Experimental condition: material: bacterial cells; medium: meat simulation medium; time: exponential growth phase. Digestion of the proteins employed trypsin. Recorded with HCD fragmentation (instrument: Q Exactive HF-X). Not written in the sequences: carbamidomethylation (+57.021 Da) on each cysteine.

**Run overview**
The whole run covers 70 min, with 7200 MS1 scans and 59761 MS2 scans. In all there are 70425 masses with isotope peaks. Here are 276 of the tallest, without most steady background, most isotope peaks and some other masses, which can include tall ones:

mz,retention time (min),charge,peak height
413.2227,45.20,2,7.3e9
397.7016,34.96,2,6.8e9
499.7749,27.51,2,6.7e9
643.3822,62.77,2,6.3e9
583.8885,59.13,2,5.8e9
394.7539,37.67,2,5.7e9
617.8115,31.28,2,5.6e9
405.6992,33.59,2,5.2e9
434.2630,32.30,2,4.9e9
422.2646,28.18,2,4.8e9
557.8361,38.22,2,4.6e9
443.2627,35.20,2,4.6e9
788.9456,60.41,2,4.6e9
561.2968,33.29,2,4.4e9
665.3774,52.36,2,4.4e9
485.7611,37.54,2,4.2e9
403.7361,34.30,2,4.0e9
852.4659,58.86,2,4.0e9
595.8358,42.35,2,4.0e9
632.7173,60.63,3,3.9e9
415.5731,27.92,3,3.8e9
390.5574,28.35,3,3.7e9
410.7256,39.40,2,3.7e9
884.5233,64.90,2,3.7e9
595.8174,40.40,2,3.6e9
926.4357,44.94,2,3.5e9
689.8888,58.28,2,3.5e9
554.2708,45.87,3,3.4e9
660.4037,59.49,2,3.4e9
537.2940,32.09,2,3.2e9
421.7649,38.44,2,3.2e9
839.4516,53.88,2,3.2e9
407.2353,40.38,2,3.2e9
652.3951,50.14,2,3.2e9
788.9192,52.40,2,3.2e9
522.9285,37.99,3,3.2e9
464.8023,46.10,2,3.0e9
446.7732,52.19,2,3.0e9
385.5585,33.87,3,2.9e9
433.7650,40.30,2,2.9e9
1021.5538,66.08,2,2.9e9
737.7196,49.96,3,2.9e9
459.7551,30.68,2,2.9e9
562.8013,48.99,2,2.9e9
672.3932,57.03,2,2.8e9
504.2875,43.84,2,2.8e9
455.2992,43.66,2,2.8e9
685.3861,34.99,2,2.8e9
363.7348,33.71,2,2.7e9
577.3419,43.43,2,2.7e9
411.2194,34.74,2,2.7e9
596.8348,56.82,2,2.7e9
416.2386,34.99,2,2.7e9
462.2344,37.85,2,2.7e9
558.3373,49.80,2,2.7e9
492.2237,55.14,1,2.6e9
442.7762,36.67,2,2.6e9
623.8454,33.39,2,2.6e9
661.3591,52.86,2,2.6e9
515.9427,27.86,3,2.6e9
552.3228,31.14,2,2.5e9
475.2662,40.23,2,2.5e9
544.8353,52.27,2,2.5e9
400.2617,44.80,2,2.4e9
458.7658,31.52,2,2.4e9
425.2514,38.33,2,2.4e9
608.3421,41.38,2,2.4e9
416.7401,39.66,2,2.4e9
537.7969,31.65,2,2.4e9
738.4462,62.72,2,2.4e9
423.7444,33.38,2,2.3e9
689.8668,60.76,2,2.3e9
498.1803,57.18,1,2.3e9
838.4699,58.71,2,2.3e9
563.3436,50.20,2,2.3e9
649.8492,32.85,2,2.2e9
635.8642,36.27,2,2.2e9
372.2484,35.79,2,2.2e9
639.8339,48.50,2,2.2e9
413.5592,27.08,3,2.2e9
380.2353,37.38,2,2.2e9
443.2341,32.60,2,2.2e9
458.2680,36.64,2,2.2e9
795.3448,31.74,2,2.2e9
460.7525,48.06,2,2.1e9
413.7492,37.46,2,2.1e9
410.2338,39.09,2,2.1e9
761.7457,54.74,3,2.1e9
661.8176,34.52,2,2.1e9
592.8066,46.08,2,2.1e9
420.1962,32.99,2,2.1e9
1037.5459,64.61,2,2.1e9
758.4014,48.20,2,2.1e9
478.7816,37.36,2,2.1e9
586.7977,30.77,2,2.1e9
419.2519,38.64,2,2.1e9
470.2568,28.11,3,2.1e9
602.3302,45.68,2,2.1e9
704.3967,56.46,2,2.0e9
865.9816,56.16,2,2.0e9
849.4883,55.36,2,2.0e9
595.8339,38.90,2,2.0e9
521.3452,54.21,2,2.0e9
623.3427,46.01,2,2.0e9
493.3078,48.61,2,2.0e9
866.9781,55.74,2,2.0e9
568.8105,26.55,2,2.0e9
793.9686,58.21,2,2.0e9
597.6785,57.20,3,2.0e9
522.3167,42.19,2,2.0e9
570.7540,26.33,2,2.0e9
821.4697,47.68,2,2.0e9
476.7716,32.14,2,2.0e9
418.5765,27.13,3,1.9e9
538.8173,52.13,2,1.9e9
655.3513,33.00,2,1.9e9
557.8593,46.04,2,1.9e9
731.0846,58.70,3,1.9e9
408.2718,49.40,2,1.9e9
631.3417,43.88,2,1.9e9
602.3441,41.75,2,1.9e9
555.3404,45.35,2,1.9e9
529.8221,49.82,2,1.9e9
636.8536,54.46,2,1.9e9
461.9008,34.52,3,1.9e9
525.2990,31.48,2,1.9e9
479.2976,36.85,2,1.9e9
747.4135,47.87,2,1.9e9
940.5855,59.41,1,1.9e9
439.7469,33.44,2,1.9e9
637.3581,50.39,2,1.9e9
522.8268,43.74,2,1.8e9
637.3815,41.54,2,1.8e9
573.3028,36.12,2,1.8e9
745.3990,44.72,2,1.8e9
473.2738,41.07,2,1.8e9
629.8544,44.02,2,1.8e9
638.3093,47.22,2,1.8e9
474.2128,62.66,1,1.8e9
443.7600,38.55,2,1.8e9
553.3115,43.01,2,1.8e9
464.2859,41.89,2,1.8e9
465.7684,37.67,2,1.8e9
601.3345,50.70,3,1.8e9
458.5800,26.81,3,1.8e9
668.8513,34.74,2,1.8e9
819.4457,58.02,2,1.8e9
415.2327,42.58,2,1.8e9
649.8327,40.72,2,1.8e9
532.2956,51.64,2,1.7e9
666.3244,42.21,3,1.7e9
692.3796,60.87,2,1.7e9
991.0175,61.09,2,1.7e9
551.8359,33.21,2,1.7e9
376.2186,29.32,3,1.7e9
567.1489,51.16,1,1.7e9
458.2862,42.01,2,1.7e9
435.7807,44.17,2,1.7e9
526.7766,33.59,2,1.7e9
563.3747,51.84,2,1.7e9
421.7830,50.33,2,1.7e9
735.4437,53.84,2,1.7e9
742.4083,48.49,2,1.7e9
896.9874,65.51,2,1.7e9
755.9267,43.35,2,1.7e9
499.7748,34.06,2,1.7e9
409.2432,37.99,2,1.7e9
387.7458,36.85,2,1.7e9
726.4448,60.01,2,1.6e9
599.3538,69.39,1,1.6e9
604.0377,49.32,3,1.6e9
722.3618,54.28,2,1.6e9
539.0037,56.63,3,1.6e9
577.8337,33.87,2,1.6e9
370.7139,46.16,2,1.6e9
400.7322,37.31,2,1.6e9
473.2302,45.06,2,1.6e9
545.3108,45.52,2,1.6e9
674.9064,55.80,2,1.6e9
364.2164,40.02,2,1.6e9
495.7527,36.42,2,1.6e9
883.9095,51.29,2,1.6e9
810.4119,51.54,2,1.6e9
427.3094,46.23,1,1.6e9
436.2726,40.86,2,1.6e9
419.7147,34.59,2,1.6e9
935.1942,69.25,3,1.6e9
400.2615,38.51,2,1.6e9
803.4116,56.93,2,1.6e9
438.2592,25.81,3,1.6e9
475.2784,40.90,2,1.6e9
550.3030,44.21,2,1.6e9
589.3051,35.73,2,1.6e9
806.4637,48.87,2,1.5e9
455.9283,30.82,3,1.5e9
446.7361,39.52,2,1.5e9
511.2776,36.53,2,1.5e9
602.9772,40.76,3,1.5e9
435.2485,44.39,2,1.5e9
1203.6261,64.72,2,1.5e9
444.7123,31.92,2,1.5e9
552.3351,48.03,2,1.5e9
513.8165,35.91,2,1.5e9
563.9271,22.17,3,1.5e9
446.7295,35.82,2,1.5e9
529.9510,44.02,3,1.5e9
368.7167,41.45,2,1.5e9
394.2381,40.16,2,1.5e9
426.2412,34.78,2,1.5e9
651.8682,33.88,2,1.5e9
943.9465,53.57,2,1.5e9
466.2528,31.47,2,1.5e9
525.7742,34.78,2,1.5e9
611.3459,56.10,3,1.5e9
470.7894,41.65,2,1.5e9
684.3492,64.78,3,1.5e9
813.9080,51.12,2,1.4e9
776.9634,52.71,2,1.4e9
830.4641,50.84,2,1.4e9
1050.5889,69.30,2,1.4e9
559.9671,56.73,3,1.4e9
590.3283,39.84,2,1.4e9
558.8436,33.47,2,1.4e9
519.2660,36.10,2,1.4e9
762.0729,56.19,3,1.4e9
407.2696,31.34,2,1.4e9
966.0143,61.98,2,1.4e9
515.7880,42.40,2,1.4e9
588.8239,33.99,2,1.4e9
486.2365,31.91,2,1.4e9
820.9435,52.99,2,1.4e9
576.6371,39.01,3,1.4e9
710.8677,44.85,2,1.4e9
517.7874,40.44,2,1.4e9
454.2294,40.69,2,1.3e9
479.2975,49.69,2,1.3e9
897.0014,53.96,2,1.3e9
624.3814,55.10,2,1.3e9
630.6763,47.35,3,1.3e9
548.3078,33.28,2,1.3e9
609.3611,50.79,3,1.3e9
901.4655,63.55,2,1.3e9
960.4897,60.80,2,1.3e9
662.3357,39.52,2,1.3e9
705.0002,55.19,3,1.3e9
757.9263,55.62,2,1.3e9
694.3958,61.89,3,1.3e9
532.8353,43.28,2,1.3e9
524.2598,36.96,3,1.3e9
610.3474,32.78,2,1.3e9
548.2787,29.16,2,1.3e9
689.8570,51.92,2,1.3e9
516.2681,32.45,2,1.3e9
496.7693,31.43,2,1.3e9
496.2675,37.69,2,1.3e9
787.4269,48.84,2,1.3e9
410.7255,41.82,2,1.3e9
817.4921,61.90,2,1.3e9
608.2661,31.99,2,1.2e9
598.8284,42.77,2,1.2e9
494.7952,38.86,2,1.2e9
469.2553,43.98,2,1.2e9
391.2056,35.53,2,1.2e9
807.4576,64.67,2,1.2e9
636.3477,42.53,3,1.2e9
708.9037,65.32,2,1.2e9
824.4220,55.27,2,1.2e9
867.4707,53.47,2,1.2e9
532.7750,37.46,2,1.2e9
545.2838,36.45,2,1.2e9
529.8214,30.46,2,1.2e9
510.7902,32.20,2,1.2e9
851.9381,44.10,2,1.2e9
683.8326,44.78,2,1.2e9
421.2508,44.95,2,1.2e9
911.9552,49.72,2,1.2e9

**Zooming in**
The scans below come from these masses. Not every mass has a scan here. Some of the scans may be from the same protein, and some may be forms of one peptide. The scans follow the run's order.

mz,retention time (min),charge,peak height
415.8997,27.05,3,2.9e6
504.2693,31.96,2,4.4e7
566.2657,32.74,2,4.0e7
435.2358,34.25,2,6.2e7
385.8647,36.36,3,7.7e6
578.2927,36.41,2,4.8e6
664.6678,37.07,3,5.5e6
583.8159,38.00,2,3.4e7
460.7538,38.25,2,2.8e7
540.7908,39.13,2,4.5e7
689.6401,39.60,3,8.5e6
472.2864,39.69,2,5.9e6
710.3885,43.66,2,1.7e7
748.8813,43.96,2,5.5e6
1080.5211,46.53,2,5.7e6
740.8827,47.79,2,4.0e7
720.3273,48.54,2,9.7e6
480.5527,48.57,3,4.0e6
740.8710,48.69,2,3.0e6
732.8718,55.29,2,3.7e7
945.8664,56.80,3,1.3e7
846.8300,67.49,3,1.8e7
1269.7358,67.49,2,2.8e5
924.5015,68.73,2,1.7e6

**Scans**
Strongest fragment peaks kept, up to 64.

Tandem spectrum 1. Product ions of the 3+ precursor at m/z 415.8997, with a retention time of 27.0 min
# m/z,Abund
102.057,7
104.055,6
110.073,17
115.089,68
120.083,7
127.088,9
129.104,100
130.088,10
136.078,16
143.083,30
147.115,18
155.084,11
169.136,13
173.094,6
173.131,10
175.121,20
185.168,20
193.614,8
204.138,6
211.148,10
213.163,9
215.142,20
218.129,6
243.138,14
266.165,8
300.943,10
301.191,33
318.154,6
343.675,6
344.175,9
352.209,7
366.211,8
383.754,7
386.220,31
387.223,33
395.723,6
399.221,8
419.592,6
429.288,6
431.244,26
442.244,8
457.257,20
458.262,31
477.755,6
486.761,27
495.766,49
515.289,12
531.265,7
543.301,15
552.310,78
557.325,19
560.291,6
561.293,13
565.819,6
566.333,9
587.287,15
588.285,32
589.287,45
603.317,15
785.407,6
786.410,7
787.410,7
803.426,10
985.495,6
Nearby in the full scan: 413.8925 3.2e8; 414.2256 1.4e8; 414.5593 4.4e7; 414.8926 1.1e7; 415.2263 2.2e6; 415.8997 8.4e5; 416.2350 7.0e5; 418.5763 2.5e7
Peptide: no reliable match

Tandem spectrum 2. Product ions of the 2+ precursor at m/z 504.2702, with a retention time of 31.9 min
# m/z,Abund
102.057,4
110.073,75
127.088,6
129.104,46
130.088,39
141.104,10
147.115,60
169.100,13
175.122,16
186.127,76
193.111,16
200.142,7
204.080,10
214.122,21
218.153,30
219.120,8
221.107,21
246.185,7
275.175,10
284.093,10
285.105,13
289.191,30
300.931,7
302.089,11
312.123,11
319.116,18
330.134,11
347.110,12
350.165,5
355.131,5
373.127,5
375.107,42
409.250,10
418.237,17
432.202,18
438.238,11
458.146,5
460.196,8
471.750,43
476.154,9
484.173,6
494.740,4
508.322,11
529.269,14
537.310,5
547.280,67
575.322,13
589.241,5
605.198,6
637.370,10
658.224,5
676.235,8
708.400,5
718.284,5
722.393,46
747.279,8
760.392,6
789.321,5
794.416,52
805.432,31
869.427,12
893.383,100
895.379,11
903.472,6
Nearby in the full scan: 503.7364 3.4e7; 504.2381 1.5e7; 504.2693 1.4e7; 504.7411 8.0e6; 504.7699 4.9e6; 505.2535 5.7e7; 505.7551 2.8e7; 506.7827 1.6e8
Peptide: NVAGEVYGAK (95%)
Protein: ribonuclease H (CNY62_00415, A0A1D2LYM6)
Assignments:
immonium E 102.057
y1-18 129.104
y1-17 130.088
y1 147.115
a2 186.127
y2-18 200.142
b2 214.122
y2 218.153
y3 275.175
y4 438.238
y5 537.310
y8 794.416

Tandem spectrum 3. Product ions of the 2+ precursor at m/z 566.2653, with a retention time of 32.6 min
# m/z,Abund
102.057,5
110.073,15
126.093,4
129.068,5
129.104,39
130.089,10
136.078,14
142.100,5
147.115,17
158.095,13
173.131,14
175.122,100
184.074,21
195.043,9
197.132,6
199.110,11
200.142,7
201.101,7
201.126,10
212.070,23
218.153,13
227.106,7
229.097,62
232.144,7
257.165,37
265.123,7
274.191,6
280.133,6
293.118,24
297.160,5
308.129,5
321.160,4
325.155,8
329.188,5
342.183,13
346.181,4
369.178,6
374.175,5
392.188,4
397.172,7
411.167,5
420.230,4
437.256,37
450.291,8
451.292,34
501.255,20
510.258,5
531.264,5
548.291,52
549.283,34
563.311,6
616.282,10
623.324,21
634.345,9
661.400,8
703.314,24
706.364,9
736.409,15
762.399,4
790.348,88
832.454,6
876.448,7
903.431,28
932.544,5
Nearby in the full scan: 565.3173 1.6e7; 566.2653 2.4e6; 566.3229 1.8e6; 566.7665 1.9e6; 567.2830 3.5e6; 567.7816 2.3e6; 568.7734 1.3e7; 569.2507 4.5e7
Peptide: NNISSDYYR (99%)
Protein: Putative lipoprotein (yerH, A0A1D2KNC1)
Assignments:
immonium Y 136.078
y1-17 158.095
IS-28 internal 173.131
y1 175.122
a2 201.101
IS internal 201.126
b2-17 212.070
b2 229.097
y2-17 321.160
b3-17 325.155
b3 342.183
y3 501.255
y4 616.282
y5 703.314
y6 790.348
y7 903.431
Likely also present: MGAHIYVEGR (2+, m/z 566.79): y2 232.144, b4 397.172, b5 510.258, y5 623.324, y6 736.409

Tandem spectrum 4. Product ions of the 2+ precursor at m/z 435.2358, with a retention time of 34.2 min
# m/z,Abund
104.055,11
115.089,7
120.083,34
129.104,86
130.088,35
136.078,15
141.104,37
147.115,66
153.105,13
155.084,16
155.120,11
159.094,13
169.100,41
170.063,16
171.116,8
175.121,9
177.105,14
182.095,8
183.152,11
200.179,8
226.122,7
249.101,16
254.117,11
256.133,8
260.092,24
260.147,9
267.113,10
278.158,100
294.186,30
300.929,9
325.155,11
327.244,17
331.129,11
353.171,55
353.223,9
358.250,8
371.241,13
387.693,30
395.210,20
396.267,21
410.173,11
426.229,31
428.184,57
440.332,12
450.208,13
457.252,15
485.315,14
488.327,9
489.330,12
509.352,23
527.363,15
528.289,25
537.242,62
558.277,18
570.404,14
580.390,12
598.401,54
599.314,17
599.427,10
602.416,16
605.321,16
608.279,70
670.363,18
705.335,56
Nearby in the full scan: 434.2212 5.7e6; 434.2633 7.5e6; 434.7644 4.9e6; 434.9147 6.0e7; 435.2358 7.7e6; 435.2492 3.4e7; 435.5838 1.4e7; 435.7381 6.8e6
Peptide: QAAAAYFK (99%)
Protein: Aminotransferase (dapX, A0A2X0QQA9)
Assignments:
immonium F 120.083
y1-18 129.104
y1-17 130.088
immonium Y 136.078
y1 147.115
b2-18 182.095
b3-17 254.117
y4-17^2 256.133
y2 294.186
b4-17 325.155
b5-18 395.210
precursor-18^2 426.229
y3 457.252
y4 528.289
b6-18 558.277
y6 670.363
Likely also present: KVVISAPASGDMK (3+, m/z 434.91): y2 278.158, b3 327.244, b4 440.332, y4 450.208, b5 527.363, y5 537.242, b6 598.401, y6 608.279, y7 705.335

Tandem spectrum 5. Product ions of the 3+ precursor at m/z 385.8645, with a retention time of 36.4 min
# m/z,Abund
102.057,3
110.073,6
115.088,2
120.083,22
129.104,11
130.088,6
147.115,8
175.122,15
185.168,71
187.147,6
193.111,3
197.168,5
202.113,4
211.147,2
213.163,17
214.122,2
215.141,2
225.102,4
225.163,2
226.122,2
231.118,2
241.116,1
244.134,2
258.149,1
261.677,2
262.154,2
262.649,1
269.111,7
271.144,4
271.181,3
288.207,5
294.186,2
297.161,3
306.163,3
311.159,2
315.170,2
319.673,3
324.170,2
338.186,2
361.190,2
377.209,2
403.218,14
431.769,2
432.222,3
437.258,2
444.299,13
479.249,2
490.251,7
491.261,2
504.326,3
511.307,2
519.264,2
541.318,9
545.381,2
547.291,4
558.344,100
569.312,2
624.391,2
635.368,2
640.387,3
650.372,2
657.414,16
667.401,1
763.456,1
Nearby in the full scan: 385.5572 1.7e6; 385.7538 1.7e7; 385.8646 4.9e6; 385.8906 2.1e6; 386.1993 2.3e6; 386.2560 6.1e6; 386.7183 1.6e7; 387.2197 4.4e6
Peptide: FKNEFSPMR (99%)
Protein: ribonuclease H (CNY62_00415, A0A1D2LYM6)
Assignments:
immonium E 102.057
immonium F 120.083
y1 175.122
y3^2 202.113
y2 306.163
y3 403.218
y4 490.251
b4 519.264

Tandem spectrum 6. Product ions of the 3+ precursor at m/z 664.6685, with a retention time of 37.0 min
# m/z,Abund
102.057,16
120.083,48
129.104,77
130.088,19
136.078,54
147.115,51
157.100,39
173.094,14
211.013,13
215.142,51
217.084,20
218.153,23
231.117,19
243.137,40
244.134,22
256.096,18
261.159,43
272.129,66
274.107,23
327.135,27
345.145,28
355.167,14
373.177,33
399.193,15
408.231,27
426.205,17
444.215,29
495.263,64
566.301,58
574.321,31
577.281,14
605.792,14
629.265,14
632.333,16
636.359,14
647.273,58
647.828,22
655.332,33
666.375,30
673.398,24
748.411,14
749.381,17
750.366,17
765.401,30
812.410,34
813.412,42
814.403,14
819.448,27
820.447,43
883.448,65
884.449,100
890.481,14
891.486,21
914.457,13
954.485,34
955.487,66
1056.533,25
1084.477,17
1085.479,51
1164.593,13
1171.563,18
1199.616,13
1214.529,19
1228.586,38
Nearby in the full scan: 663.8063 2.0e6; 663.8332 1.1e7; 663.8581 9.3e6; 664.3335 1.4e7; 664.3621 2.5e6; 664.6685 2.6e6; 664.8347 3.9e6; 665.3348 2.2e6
Peptide: VAAHTGVEYNEM[+15.9949]VDQIAK via the M+1 peak (90%)
Protein: ribonuclease H (CNY62_00415, A0A1D2LYM6)
Assignments:
immonium E 102.057
y1-18 129.104
y1-17 130.088
immonium Y 136.078
y1 147.115
y2 218.153
b11-18^2 577.281
b7 636.359
y6 673.398
b8 765.401
b11 1171.563

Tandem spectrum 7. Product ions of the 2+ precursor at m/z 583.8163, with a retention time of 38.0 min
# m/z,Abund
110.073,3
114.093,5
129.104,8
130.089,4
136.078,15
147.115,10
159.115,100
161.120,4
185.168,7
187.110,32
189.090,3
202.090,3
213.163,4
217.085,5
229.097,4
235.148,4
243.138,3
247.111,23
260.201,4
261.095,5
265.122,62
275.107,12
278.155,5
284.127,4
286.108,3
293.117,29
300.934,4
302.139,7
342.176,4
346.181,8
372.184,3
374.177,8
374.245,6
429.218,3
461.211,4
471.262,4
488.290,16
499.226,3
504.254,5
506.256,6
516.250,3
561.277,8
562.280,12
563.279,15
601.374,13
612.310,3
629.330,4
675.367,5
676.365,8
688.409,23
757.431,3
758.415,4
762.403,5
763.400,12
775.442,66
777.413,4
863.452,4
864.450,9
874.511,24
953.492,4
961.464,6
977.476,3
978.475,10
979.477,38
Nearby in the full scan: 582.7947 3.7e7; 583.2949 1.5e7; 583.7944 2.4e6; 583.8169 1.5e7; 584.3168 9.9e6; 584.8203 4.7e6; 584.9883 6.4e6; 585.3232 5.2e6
Peptide: EYVSSINNIK (99%)
Protein: ribonuclease H (CNY62_00415, A0A1D2LYM6)
Assignments:
y1-18 129.104
y1-17 130.089
immonium Y 136.078
y1 147.115
NN internal 229.097
y2 260.201
a2 265.122
b2-18 275.107
b2 293.117
b3-18 374.177
y3 374.245
SINN internal 429.218
b4-18 461.211
y4-17 471.262
y4 488.290
y5 601.374
y6 688.409
y7-18 757.431
y7-17 758.415
y7 775.442
y8 874.511
Likely also present: SVDTSLGPEMK (2+, m/z 582.29): b2 187.110, y2 278.155, b3 302.139, y4 504.254, y5 561.277, y9 977.476

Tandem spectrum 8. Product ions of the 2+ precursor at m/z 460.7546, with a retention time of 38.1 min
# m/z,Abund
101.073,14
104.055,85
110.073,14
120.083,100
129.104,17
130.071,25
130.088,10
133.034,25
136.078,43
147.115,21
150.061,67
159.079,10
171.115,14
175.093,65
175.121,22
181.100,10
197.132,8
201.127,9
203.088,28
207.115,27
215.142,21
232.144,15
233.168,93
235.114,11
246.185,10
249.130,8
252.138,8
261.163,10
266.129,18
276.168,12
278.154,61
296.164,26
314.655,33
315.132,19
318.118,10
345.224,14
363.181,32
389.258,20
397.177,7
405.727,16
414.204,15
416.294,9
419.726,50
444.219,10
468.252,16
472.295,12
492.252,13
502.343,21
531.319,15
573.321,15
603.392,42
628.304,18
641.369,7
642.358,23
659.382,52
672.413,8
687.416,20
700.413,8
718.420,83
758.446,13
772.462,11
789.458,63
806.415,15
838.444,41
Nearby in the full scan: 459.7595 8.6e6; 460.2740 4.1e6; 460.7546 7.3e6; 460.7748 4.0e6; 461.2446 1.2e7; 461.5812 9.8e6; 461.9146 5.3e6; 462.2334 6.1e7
Peptide: MADTLITR (99%)
Protein: Putative lipoprotein (yerH, A0A1D2KNC1)
Assignments:
immonium M 104.055
a2 175.093
y1 175.121
b2 203.088
y2 276.168
b3 318.118
y3 389.258
y4 502.343
y5 603.392
y6-18 700.413
y6 718.420
y7 789.458

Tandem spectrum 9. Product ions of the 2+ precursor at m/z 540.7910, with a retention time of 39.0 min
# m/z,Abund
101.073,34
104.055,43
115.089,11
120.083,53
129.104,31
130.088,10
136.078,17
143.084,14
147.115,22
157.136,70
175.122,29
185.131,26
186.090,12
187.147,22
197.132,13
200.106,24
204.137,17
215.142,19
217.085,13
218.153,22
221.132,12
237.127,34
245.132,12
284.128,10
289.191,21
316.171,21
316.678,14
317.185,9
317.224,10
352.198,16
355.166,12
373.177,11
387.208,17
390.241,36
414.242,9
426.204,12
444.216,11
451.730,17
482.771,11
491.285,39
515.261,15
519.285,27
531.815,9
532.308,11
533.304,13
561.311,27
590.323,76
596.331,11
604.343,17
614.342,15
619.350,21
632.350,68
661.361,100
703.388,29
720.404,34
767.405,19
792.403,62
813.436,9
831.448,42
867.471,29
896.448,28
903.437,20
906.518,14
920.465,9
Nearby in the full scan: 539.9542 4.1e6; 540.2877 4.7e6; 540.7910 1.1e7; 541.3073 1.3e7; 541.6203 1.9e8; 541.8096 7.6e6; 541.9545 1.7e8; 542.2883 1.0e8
Peptide: AIEYASELGK (90%)
Protein: ribonuclease H (CNY62_00415, A0A1D2LYM6)
Assignments:
y1-18 129.104
y1-17 130.088
immonium Y 136.078
y1 147.115
a2 157.136
b2 185.131
y2 204.137
y3 317.224
y5 533.304
y6 604.343
y7 767.405
y8 896.448

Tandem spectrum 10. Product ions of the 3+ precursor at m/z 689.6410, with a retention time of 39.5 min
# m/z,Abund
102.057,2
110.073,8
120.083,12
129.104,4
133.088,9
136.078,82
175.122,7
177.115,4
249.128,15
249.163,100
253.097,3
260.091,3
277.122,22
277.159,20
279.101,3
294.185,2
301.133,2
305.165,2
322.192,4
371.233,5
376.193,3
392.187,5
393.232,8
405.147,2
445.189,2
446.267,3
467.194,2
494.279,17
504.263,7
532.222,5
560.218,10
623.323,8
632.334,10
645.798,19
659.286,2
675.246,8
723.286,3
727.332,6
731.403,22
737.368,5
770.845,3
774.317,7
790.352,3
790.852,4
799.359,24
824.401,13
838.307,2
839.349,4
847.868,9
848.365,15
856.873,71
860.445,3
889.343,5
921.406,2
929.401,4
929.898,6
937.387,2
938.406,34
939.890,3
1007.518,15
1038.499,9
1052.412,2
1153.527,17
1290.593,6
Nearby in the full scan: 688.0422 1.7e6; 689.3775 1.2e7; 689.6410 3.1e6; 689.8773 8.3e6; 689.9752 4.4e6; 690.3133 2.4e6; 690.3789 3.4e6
Peptide: no peptide assigned

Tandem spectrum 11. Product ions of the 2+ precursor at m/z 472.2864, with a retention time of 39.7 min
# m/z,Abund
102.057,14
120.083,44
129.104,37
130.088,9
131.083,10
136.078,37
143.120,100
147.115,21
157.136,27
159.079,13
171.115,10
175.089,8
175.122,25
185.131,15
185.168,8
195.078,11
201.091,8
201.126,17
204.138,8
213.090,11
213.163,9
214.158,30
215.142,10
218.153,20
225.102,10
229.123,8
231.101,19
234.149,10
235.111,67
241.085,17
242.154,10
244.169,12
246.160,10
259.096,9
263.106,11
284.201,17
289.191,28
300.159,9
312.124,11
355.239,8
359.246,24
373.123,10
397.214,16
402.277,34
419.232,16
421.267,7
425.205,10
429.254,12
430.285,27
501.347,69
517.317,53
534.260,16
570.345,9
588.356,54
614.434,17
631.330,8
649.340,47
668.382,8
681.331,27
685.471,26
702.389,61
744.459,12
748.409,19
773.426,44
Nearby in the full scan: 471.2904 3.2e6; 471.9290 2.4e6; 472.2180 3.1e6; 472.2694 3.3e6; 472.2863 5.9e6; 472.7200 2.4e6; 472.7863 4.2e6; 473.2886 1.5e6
Peptide: EEAIVLAAK (90%)
Protein: Aminotransferase (dapX, A0A2X0QQA9)
Assignments:
a1 102.057
y1-18 129.104
y1-17 130.088
y1 147.115
y2-17 201.126
y2 218.153
a2 231.101
b2-18 241.085
b2 259.096
AIV internal 284.201
y3 289.191
b3-18 312.124
VLAA internal 355.239
y4 402.277
b4-18 425.205
y5 501.347
y6 614.434
y7 685.471

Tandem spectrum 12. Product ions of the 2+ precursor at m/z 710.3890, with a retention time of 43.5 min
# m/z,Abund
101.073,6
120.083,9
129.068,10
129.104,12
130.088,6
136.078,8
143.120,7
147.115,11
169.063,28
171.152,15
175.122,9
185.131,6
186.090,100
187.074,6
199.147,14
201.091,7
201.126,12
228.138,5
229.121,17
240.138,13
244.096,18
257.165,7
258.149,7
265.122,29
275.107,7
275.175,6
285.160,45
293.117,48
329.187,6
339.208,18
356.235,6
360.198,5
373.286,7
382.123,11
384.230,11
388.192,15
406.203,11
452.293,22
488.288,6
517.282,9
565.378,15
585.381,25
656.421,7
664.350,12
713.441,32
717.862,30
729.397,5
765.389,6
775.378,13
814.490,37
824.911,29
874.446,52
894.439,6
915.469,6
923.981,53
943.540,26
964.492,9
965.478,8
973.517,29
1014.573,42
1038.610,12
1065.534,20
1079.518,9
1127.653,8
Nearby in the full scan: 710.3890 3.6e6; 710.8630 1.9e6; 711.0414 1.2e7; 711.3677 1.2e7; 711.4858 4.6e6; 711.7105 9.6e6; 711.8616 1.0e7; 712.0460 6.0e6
Peptide: EYIAETGAPITVR (99%)
Protein: p-aminobenzoyl-glutamate hydrolase subunit B (abgB, A0A2X0QIE0)
Assignments:
immonium Y 136.078
y1 175.122
y2-17 257.165
a2 265.122
b2-18 275.107
b2 293.117
GAPI internal 339.208
b3-18 388.192
b3 406.203
y5 585.381
y6 656.421
y7 713.441
y8 814.490
y9 943.540
y10 1014.573
y11 1127.653
Likely also present: GQVVVVDGERDEALFNQQK (3+, m/z 711.04): y1 147.115, b2 186.090, y2 275.175, b3 285.160, b4 384.230, y4 517.282, y5 664.350

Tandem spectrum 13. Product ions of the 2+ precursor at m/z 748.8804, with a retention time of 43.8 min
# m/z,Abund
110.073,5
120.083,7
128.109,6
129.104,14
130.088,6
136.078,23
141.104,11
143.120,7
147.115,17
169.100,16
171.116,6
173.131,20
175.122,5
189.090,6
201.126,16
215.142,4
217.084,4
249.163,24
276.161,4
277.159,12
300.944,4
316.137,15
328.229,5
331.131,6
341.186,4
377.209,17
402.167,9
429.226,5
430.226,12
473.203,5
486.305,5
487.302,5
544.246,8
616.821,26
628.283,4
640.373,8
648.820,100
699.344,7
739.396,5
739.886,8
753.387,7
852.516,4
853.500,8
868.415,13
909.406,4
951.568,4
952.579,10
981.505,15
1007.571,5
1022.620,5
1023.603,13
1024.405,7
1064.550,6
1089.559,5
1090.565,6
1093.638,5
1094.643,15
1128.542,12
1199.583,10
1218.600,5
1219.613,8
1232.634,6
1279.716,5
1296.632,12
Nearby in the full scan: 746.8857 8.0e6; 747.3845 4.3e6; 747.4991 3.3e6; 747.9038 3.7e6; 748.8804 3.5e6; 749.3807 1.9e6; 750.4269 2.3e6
Peptide: VTPAM[+15.9949]LDNYVTEK (99%)
Protein: Aminotransferase (dapX, A0A2X0QQA9)
Assignments:
y1-18 129.104
y1-17 130.088
immonium Y 136.078
PA-28 internal 141.104
y1 147.115
PA internal 169.100
a2 173.131
b2 201.126
y2 276.161
PAM[+15.9949] internal 316.137
y3 377.209
PAM[+15.9949]L internal 429.226
y11-64^2 616.821
y11^2 648.820
y12^2 699.344
y6 753.387
y7 868.415
y8 981.505
y9 1128.542
y10 1199.583
y11-64 1232.634
y11 1296.632

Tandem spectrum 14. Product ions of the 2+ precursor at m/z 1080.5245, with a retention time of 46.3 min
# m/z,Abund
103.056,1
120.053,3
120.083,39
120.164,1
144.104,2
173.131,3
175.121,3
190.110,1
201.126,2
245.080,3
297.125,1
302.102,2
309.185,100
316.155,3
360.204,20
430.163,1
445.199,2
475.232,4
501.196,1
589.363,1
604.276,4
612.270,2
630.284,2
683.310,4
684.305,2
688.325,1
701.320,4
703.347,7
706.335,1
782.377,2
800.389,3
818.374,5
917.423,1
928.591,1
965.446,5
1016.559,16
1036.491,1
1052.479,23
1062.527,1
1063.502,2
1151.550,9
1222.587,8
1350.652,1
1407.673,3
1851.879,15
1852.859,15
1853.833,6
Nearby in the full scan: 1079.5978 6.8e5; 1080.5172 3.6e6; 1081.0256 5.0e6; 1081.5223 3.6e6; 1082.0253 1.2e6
Peptide: no confident match

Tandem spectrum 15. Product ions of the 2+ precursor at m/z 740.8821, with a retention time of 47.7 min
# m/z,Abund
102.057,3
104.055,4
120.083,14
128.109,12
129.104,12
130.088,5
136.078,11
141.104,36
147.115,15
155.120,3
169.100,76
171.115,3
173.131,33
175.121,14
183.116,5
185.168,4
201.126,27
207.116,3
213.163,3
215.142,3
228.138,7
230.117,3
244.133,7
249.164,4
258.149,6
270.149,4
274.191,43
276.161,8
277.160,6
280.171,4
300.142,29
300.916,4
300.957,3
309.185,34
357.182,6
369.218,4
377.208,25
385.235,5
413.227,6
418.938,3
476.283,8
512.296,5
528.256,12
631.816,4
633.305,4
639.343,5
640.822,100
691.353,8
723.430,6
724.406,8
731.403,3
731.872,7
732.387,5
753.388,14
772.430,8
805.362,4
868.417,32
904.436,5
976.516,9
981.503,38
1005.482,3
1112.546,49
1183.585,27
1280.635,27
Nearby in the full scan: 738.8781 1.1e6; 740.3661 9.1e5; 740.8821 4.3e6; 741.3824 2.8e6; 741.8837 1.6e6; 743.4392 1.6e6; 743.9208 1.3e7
Against scan 13, the neutral mass is about 16.00 Da lighter. Recurring here: that scan's b2, y1, y2, y3, y6, y7 and y8. Shifted by that mass, divided by the ion's charge: that scan's y9 to 1112.546, y10 to 1183.585, y11 to 1280.635, y11^2 to 640.822, y12^2 to 691.353.
Peptide: VTPAMLDNYVTEK (99%)
Protein: Aminotransferase (dapX, A0A2X0QQA9)
Assignments:
immonium E 102.057
immonium M 104.055
y1-18 129.104
y1-17 130.088
immonium Y 136.078
PA-28 internal 141.104
y1 147.115
PA internal 169.100
a2 173.131
b2-18 183.116
b2 201.126
y2-18 258.149
TPA internal 270.149
y2 276.161
b3-18 280.171
PAM internal 300.142
b4 369.218
y3 377.208
PAML internal 413.227
y4 476.283
PAMLD internal 528.256
y11-18^2 631.816
y5 639.343
y11^2 640.822
y12^2 691.353
precursor-18^2 731.872
y6 753.388
y7 868.417
y8 981.503
b9 1005.482
y9 1112.546
y10 1183.585
y11 1280.635

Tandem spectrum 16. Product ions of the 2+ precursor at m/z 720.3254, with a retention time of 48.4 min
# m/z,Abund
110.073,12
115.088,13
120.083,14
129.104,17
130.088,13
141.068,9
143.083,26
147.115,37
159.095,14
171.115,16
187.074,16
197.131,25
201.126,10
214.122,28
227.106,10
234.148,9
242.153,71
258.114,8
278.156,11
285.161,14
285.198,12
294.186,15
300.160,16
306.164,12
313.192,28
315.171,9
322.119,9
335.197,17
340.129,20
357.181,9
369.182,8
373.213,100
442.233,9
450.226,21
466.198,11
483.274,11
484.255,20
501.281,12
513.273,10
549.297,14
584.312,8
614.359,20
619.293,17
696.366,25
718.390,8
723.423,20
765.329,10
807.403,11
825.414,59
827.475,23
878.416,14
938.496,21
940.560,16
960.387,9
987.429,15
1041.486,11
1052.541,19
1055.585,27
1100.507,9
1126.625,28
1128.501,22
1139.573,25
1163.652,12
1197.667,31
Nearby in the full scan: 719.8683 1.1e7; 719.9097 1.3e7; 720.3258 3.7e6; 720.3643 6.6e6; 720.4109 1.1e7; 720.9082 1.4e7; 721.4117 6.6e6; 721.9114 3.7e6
Peptide: SDHLDDYNWFK (99%)
Protein: Putative lipoprotein (yerH, A0A1D2KNC1)
Assignments:
immonium H 110.073
immonium F 120.083
y1-18 129.104
y1-17 130.088
y1 147.115
immonium W 159.095
y2 294.186
b3-18 322.119
b3 340.129
y9^2 619.293
b8 960.387
y7 987.429
y8 1100.507
Likely also present: ADLSNIEFVDTSK (2+, m/z 719.87): b2 187.074, y2 234.148, b3 300.160, y3 335.197, y4 450.226, y5 549.297, y6 696.366, y7 825.414, y8 938.496, y9 1052.541, y10 1139.573

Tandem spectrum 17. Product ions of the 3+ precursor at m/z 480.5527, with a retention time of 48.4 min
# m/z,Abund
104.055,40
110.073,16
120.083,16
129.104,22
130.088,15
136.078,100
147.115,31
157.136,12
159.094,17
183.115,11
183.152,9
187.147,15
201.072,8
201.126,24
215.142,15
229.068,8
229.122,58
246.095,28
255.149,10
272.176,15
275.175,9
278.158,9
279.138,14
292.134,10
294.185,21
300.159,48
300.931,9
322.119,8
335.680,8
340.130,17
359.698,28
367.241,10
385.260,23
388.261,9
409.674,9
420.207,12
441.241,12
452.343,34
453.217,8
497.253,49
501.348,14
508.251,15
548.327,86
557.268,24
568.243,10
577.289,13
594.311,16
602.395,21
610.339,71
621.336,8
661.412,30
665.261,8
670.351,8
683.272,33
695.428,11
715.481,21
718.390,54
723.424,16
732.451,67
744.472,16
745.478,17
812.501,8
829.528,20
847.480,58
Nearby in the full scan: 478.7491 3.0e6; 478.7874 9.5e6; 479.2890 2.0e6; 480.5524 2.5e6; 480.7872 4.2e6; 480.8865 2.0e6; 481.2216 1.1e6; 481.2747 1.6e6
The same neutral mass as scan 16, at another charge and at about the same time. Shared peaks include scan 16's b3, y1 and y2.
Peptide: SDHLDDYNWFK (99%)
Protein: Putative lipoprotein (yerH, A0A1D2KNC1)
Assignments:
immonium H 110.073
immonium F 120.083
y1-18 129.104
y1-17 130.088
immonium Y 136.078
y1 147.115
immonium W 159.094
y2 294.185
b3-18 322.119
b3 340.130
b4 453.217
b5 568.243
y4-17 577.289
y4 594.311
b6-18 665.261
b6 683.272
Likely also present: MNLTLLQK (2+, m/z 480.79): b2 246.095, y2 275.175, y3 388.261, y4 501.348, y5 602.395, y6 715.481, y7 829.528

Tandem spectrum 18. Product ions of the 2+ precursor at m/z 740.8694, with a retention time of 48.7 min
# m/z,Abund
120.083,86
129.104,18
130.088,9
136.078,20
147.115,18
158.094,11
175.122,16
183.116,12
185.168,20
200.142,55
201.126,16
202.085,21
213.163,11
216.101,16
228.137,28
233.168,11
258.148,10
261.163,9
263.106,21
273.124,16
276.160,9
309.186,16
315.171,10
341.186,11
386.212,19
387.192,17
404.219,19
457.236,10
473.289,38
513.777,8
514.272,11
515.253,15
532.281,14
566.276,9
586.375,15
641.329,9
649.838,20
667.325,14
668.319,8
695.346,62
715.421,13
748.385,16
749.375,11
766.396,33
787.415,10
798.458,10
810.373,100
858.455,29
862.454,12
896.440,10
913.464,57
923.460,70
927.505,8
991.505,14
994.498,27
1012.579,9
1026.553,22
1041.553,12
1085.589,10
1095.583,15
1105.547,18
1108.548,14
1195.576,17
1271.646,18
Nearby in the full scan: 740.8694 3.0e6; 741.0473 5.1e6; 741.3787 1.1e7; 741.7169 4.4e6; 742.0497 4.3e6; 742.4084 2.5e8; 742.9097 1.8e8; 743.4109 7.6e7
Peptide: FDINEM[+15.9949]EIGLQR (99%)
Protein: Putative lipoprotein (yerH, A0A1D2KNC1)
Assignments:
immonium F 120.083
y1-17 158.094
y1 175.122
b2 263.106
y4 473.289
y5 586.375
y11^2 667.325
y6 715.421
y7-64 798.458
y7 862.454
y8-64 927.505
y8 991.505
y9-64 1041.553
y9 1105.547
Likely also present: NLSNHTVFLSNALDYQQEK (3+, m/z 741.04): y1 147.115, b2 228.137, y2 276.160, b3 315.171, y3 404.219, y4 532.281, b5 566.276, y5 695.346, b7 766.396, y6 810.373, b8 913.464, y7 923.460, y8 994.498, b9 1026.553, y9 1108.548, y10 1195.576

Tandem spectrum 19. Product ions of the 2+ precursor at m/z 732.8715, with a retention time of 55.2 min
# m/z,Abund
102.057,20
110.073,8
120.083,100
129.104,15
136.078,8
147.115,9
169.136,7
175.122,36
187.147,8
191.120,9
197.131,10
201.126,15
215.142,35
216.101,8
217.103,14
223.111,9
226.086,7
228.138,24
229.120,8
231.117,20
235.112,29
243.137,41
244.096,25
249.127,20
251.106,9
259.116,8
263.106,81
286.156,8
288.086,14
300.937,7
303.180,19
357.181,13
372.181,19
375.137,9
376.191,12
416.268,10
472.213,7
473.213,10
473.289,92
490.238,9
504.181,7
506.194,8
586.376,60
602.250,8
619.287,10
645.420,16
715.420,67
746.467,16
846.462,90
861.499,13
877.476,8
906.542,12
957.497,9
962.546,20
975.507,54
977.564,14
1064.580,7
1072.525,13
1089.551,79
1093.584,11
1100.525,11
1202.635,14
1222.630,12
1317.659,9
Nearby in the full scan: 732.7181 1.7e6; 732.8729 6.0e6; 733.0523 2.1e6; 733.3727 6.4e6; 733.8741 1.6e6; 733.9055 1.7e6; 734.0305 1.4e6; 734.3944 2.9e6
Compared with scan 18, this peptide measures about 16.00 Da lighter. Recurring here: that scan's b2, y1, y4, y5 and y6. Shifted by that mass: that scan's y7 to 846.462, y8 to 975.507, y9 to 1089.551.
Peptide: FDINEMEIGLQR (99%)
Protein: Putative lipoprotein (yerH, A0A1D2KNC1)
Assignments:
immonium E 102.057
immonium F 120.083
y1 175.122
DI-28 internal 201.126
EI-28 internal 215.142
NE-28 internal 216.101
NE-18 internal 226.086
IN internal 228.138
DI internal 229.120
a2 235.112
EI internal 243.137
NE internal 244.096
b2 263.106
y2-17 286.156
y2 303.180
INE internal 357.181
NEM internal 375.137
b3 376.191
y3 416.268
DINE internal 472.213
b4-17 473.213
y4 473.289
b4 490.238
NEME internal 504.181
y5 586.376
b5-17 602.250
b5 619.287
y6 715.420
y7 846.462
y8-18 957.497
y8 975.507
y9-17 1072.525
y9 1089.551
y10 1202.635
y11 1317.659

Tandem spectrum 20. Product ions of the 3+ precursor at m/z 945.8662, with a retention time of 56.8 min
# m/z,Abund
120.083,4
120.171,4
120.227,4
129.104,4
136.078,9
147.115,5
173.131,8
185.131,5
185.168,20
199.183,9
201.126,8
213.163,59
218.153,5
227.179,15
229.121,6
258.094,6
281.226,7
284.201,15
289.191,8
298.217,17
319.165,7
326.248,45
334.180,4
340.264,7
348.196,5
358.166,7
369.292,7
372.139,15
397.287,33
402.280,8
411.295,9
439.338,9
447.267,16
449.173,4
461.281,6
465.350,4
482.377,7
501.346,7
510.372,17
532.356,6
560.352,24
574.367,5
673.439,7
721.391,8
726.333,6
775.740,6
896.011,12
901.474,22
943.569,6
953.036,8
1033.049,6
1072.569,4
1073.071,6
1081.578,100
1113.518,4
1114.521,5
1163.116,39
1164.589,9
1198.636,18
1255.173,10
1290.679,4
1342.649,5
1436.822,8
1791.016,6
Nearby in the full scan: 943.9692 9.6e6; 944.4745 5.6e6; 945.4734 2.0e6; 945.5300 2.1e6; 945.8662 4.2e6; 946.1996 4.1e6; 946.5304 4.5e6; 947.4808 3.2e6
Peptide: VLILAYPCNPTGVTYTKEEAIVLAAK via the M+1 peak (90%)
Protein: Aminotransferase (dapX, A0A2X0QQA9)
Assignments:
y1-18 129.104
immonium Y 136.078
y1 147.115
LA internal 185.131
a2 185.168
LI-28 internal 199.183
y2-17 201.126
b2 213.163
y2 218.153
LI internal 227.179
PC internal 258.094
AIV internal 284.201
y3 289.191
ILA internal 298.217
b3 326.248
LIL internal 340.264
LAY internal 348.196
PCN internal 372.139
AIVL internal 397.287
y4 402.280
b4 439.338
ILAY internal 461.281
a5 482.377
y5 501.346
b5 510.372
b6 673.439
y17^2 896.011
y18^2 953.036
y19^2 1033.049
y20-18^2 1072.569
y20-17^2 1073.071
y20^2 1081.578
y21^2 1163.116
y22^2 1198.636
y23^2 1255.173
y13 1436.822
y17 1791.016

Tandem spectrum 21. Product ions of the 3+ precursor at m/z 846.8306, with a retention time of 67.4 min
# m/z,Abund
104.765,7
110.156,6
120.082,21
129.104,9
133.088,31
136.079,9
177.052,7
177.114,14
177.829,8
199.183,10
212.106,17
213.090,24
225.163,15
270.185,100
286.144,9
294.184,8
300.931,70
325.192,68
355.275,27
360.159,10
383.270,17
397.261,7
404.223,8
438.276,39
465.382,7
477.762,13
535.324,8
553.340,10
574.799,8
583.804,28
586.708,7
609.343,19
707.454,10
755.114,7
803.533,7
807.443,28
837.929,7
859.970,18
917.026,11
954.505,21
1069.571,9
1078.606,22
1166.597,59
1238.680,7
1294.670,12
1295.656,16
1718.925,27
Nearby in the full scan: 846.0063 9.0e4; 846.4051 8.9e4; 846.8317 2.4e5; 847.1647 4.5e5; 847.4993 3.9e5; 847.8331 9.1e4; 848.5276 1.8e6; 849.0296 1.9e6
Peptide: VGIIPNIIPLTLGAPDFPTPDHIK (90%)
Protein: Aminotransferase (dapX, A0A2X0QQA9)
Assignments:
immonium F 120.082
a2 129.104
PN internal 212.106
PD internal 213.090
b3 270.185
IPN internal 325.192
a4 355.275
PDF internal 360.159
b4 383.270
y3 397.261
y7^2 404.223
IIPN internal 438.276
y8^2 477.762
PLTLGA internal 553.340
y10-18^2 574.799
y10^2 583.804
y5 609.343
b7 707.454
y7 807.443
y16^2 859.970
y20^2 1078.606
y10 1166.597
y12 1294.670
y16 1718.925

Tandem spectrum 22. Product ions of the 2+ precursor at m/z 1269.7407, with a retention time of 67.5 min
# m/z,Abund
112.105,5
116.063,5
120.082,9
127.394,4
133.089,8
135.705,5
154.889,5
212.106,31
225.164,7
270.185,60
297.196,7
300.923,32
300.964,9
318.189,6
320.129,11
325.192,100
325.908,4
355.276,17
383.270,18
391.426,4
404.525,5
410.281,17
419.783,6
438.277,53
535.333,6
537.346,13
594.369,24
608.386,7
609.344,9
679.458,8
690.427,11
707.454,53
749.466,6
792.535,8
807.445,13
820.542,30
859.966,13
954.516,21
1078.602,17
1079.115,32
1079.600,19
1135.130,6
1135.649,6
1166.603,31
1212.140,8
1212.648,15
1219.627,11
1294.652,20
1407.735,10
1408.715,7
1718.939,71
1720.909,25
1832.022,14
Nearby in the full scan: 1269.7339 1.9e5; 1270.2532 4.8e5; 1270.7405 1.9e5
The same neutral mass as scan 21, at another charge and at about the same time. Shared peaks include scan 21's b7, y5, y7, y10, y12, y16, y16^2 and y20^2.
Peptide: VGIIPNIIPLTLGAPDFPTPDHIK (90%)
Protein: Aminotransferase (dapX, A0A2X0QQA9)
Assignments:
immonium F 120.082
PN internal 212.106
b3 270.185
IPN internal 325.192
a4 355.276
b4 383.270
IIPN internal 438.277
PNIIP internal 535.333
b6 594.369
y5 609.344
a7 679.458
b7-17 690.427
b7 707.454
y7 807.445
b8 820.542
y16^2 859.966
y8 954.516
y20^2 1078.602
y10 1166.603
y11-18 1219.627
y12 1294.652
y13 1407.735
y16 1718.939
y17 1832.022

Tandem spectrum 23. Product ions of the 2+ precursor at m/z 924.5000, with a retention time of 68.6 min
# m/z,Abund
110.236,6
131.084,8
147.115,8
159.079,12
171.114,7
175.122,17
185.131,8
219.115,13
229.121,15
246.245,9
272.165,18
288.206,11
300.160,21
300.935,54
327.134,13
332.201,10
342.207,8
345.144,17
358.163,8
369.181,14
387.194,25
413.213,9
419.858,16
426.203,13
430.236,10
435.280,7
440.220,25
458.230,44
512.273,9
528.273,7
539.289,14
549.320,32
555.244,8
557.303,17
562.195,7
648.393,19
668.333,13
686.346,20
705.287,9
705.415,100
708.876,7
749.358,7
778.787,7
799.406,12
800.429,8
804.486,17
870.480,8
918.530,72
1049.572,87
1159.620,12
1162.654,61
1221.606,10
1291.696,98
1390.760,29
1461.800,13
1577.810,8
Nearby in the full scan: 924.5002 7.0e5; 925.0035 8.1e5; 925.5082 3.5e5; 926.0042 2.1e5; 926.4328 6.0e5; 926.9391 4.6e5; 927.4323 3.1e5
Peptide: SALDAVELMNVGVNFLR (99%)
Protein: p-aminobenzoyl-glutamate hydrolase subunit B (abgB, A0A2X0QIE0)
Assignments:
a2 131.084
b2 159.079
AV internal 171.114
y1 175.122
AL internal 185.131
LD internal 229.121
b3 272.165
y2 288.206
ALD internal 300.160
VEL internal 342.207
b4-18 369.181
b4 387.194
a5 430.236
y3 435.280
b5-18 440.220
b5 458.230
b6-18 539.289
y4 549.320
b6 557.303
y5 648.393
b7-18 668.333
b7 686.346
y6 705.415
y7 804.486
y8 918.530
y9 1049.572
y10 1162.654
y11 1291.696
y12 1390.760
y13 1461.800

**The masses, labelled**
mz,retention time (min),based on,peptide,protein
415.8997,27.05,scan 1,no label,-
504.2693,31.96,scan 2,NVAGEVYGAK,ribonuclease H (A0A1D2LYM6)
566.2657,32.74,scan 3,NNISSDYYR,yerH
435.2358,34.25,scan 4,QAAAAYFK,dapX
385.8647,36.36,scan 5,FKNEFSPMR,ribonuclease H (A0A1D2LYM6)
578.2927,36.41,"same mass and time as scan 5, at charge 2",FKNEFSPMR,ribonuclease H (A0A1D2LYM6)
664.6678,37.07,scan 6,VAAHTGVEYNEM[+15.9949]VDQIAK via the M+1 peak,ribonuclease H (A0A1D2LYM6)
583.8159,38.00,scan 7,EYVSSINNIK,ribonuclease H (A0A1D2LYM6)
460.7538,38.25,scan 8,MADTLITR,yerH
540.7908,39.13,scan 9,AIEYASELGK,ribonuclease H (A0A1D2LYM6)
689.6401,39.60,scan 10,no label,-
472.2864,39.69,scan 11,EEAIVLAAK,dapX
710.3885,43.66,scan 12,EYIAETGAPITVR,abgB
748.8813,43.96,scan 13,VTPAM[+15.9949]LDNYVTEK,dapX
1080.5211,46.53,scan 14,no label,-
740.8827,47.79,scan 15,VTPAMLDNYVTEK,dapX
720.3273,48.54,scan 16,SDHLDDYNWFK,yerH
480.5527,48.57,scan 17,SDHLDDYNWFK,yerH
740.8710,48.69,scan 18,FDINEM[+15.9949]EIGLQR,yerH
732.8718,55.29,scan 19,FDINEMEIGLQR,yerH
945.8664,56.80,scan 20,VLILAYPCNPTGVTYTKEEAIVLAAK via the M+1 peak,dapX
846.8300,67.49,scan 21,VGIIPNIIPLTLGAPDFPTPDHIK,dapX
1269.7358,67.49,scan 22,VGIIPNIIPLTLGAPDFPTPDHIK,dapX
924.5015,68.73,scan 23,SALDAVELMNVGVNFLR,abgB

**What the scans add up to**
- Scans 2, 5, 6, 7 and 9: 5 peptides of ribonuclease H (CNY62_00415, A0A1D2LYM6). These scans cover residues 103-121, 123-132, 163-172 and 178-195 of its 200 residues.
- Scans 3, 8, 16, 17, 18 and 19: 4 peptides of Putative lipoprotein (yerH, A0A1D2KNC1). These scans cover residues 45-53, 75-86, 210-217 and 280-290 of its 387 residues.
- Scans 4, 11, 13, 15, 20, 21 and 22: 5 peptides of Aminotransferase (dapX, A0A2X0QQA9). These scans cover residues 24-47, 72-79, 149-161 and 164-189 of its 384 residues.
- Scans 12 and 23: 2 peptides of p-aminobenzoyl-glutamate hydrolase subunit B (abgB, A0A2X0QIE0). These scans cover residues 123-135 and 205-221 of its 465 residues.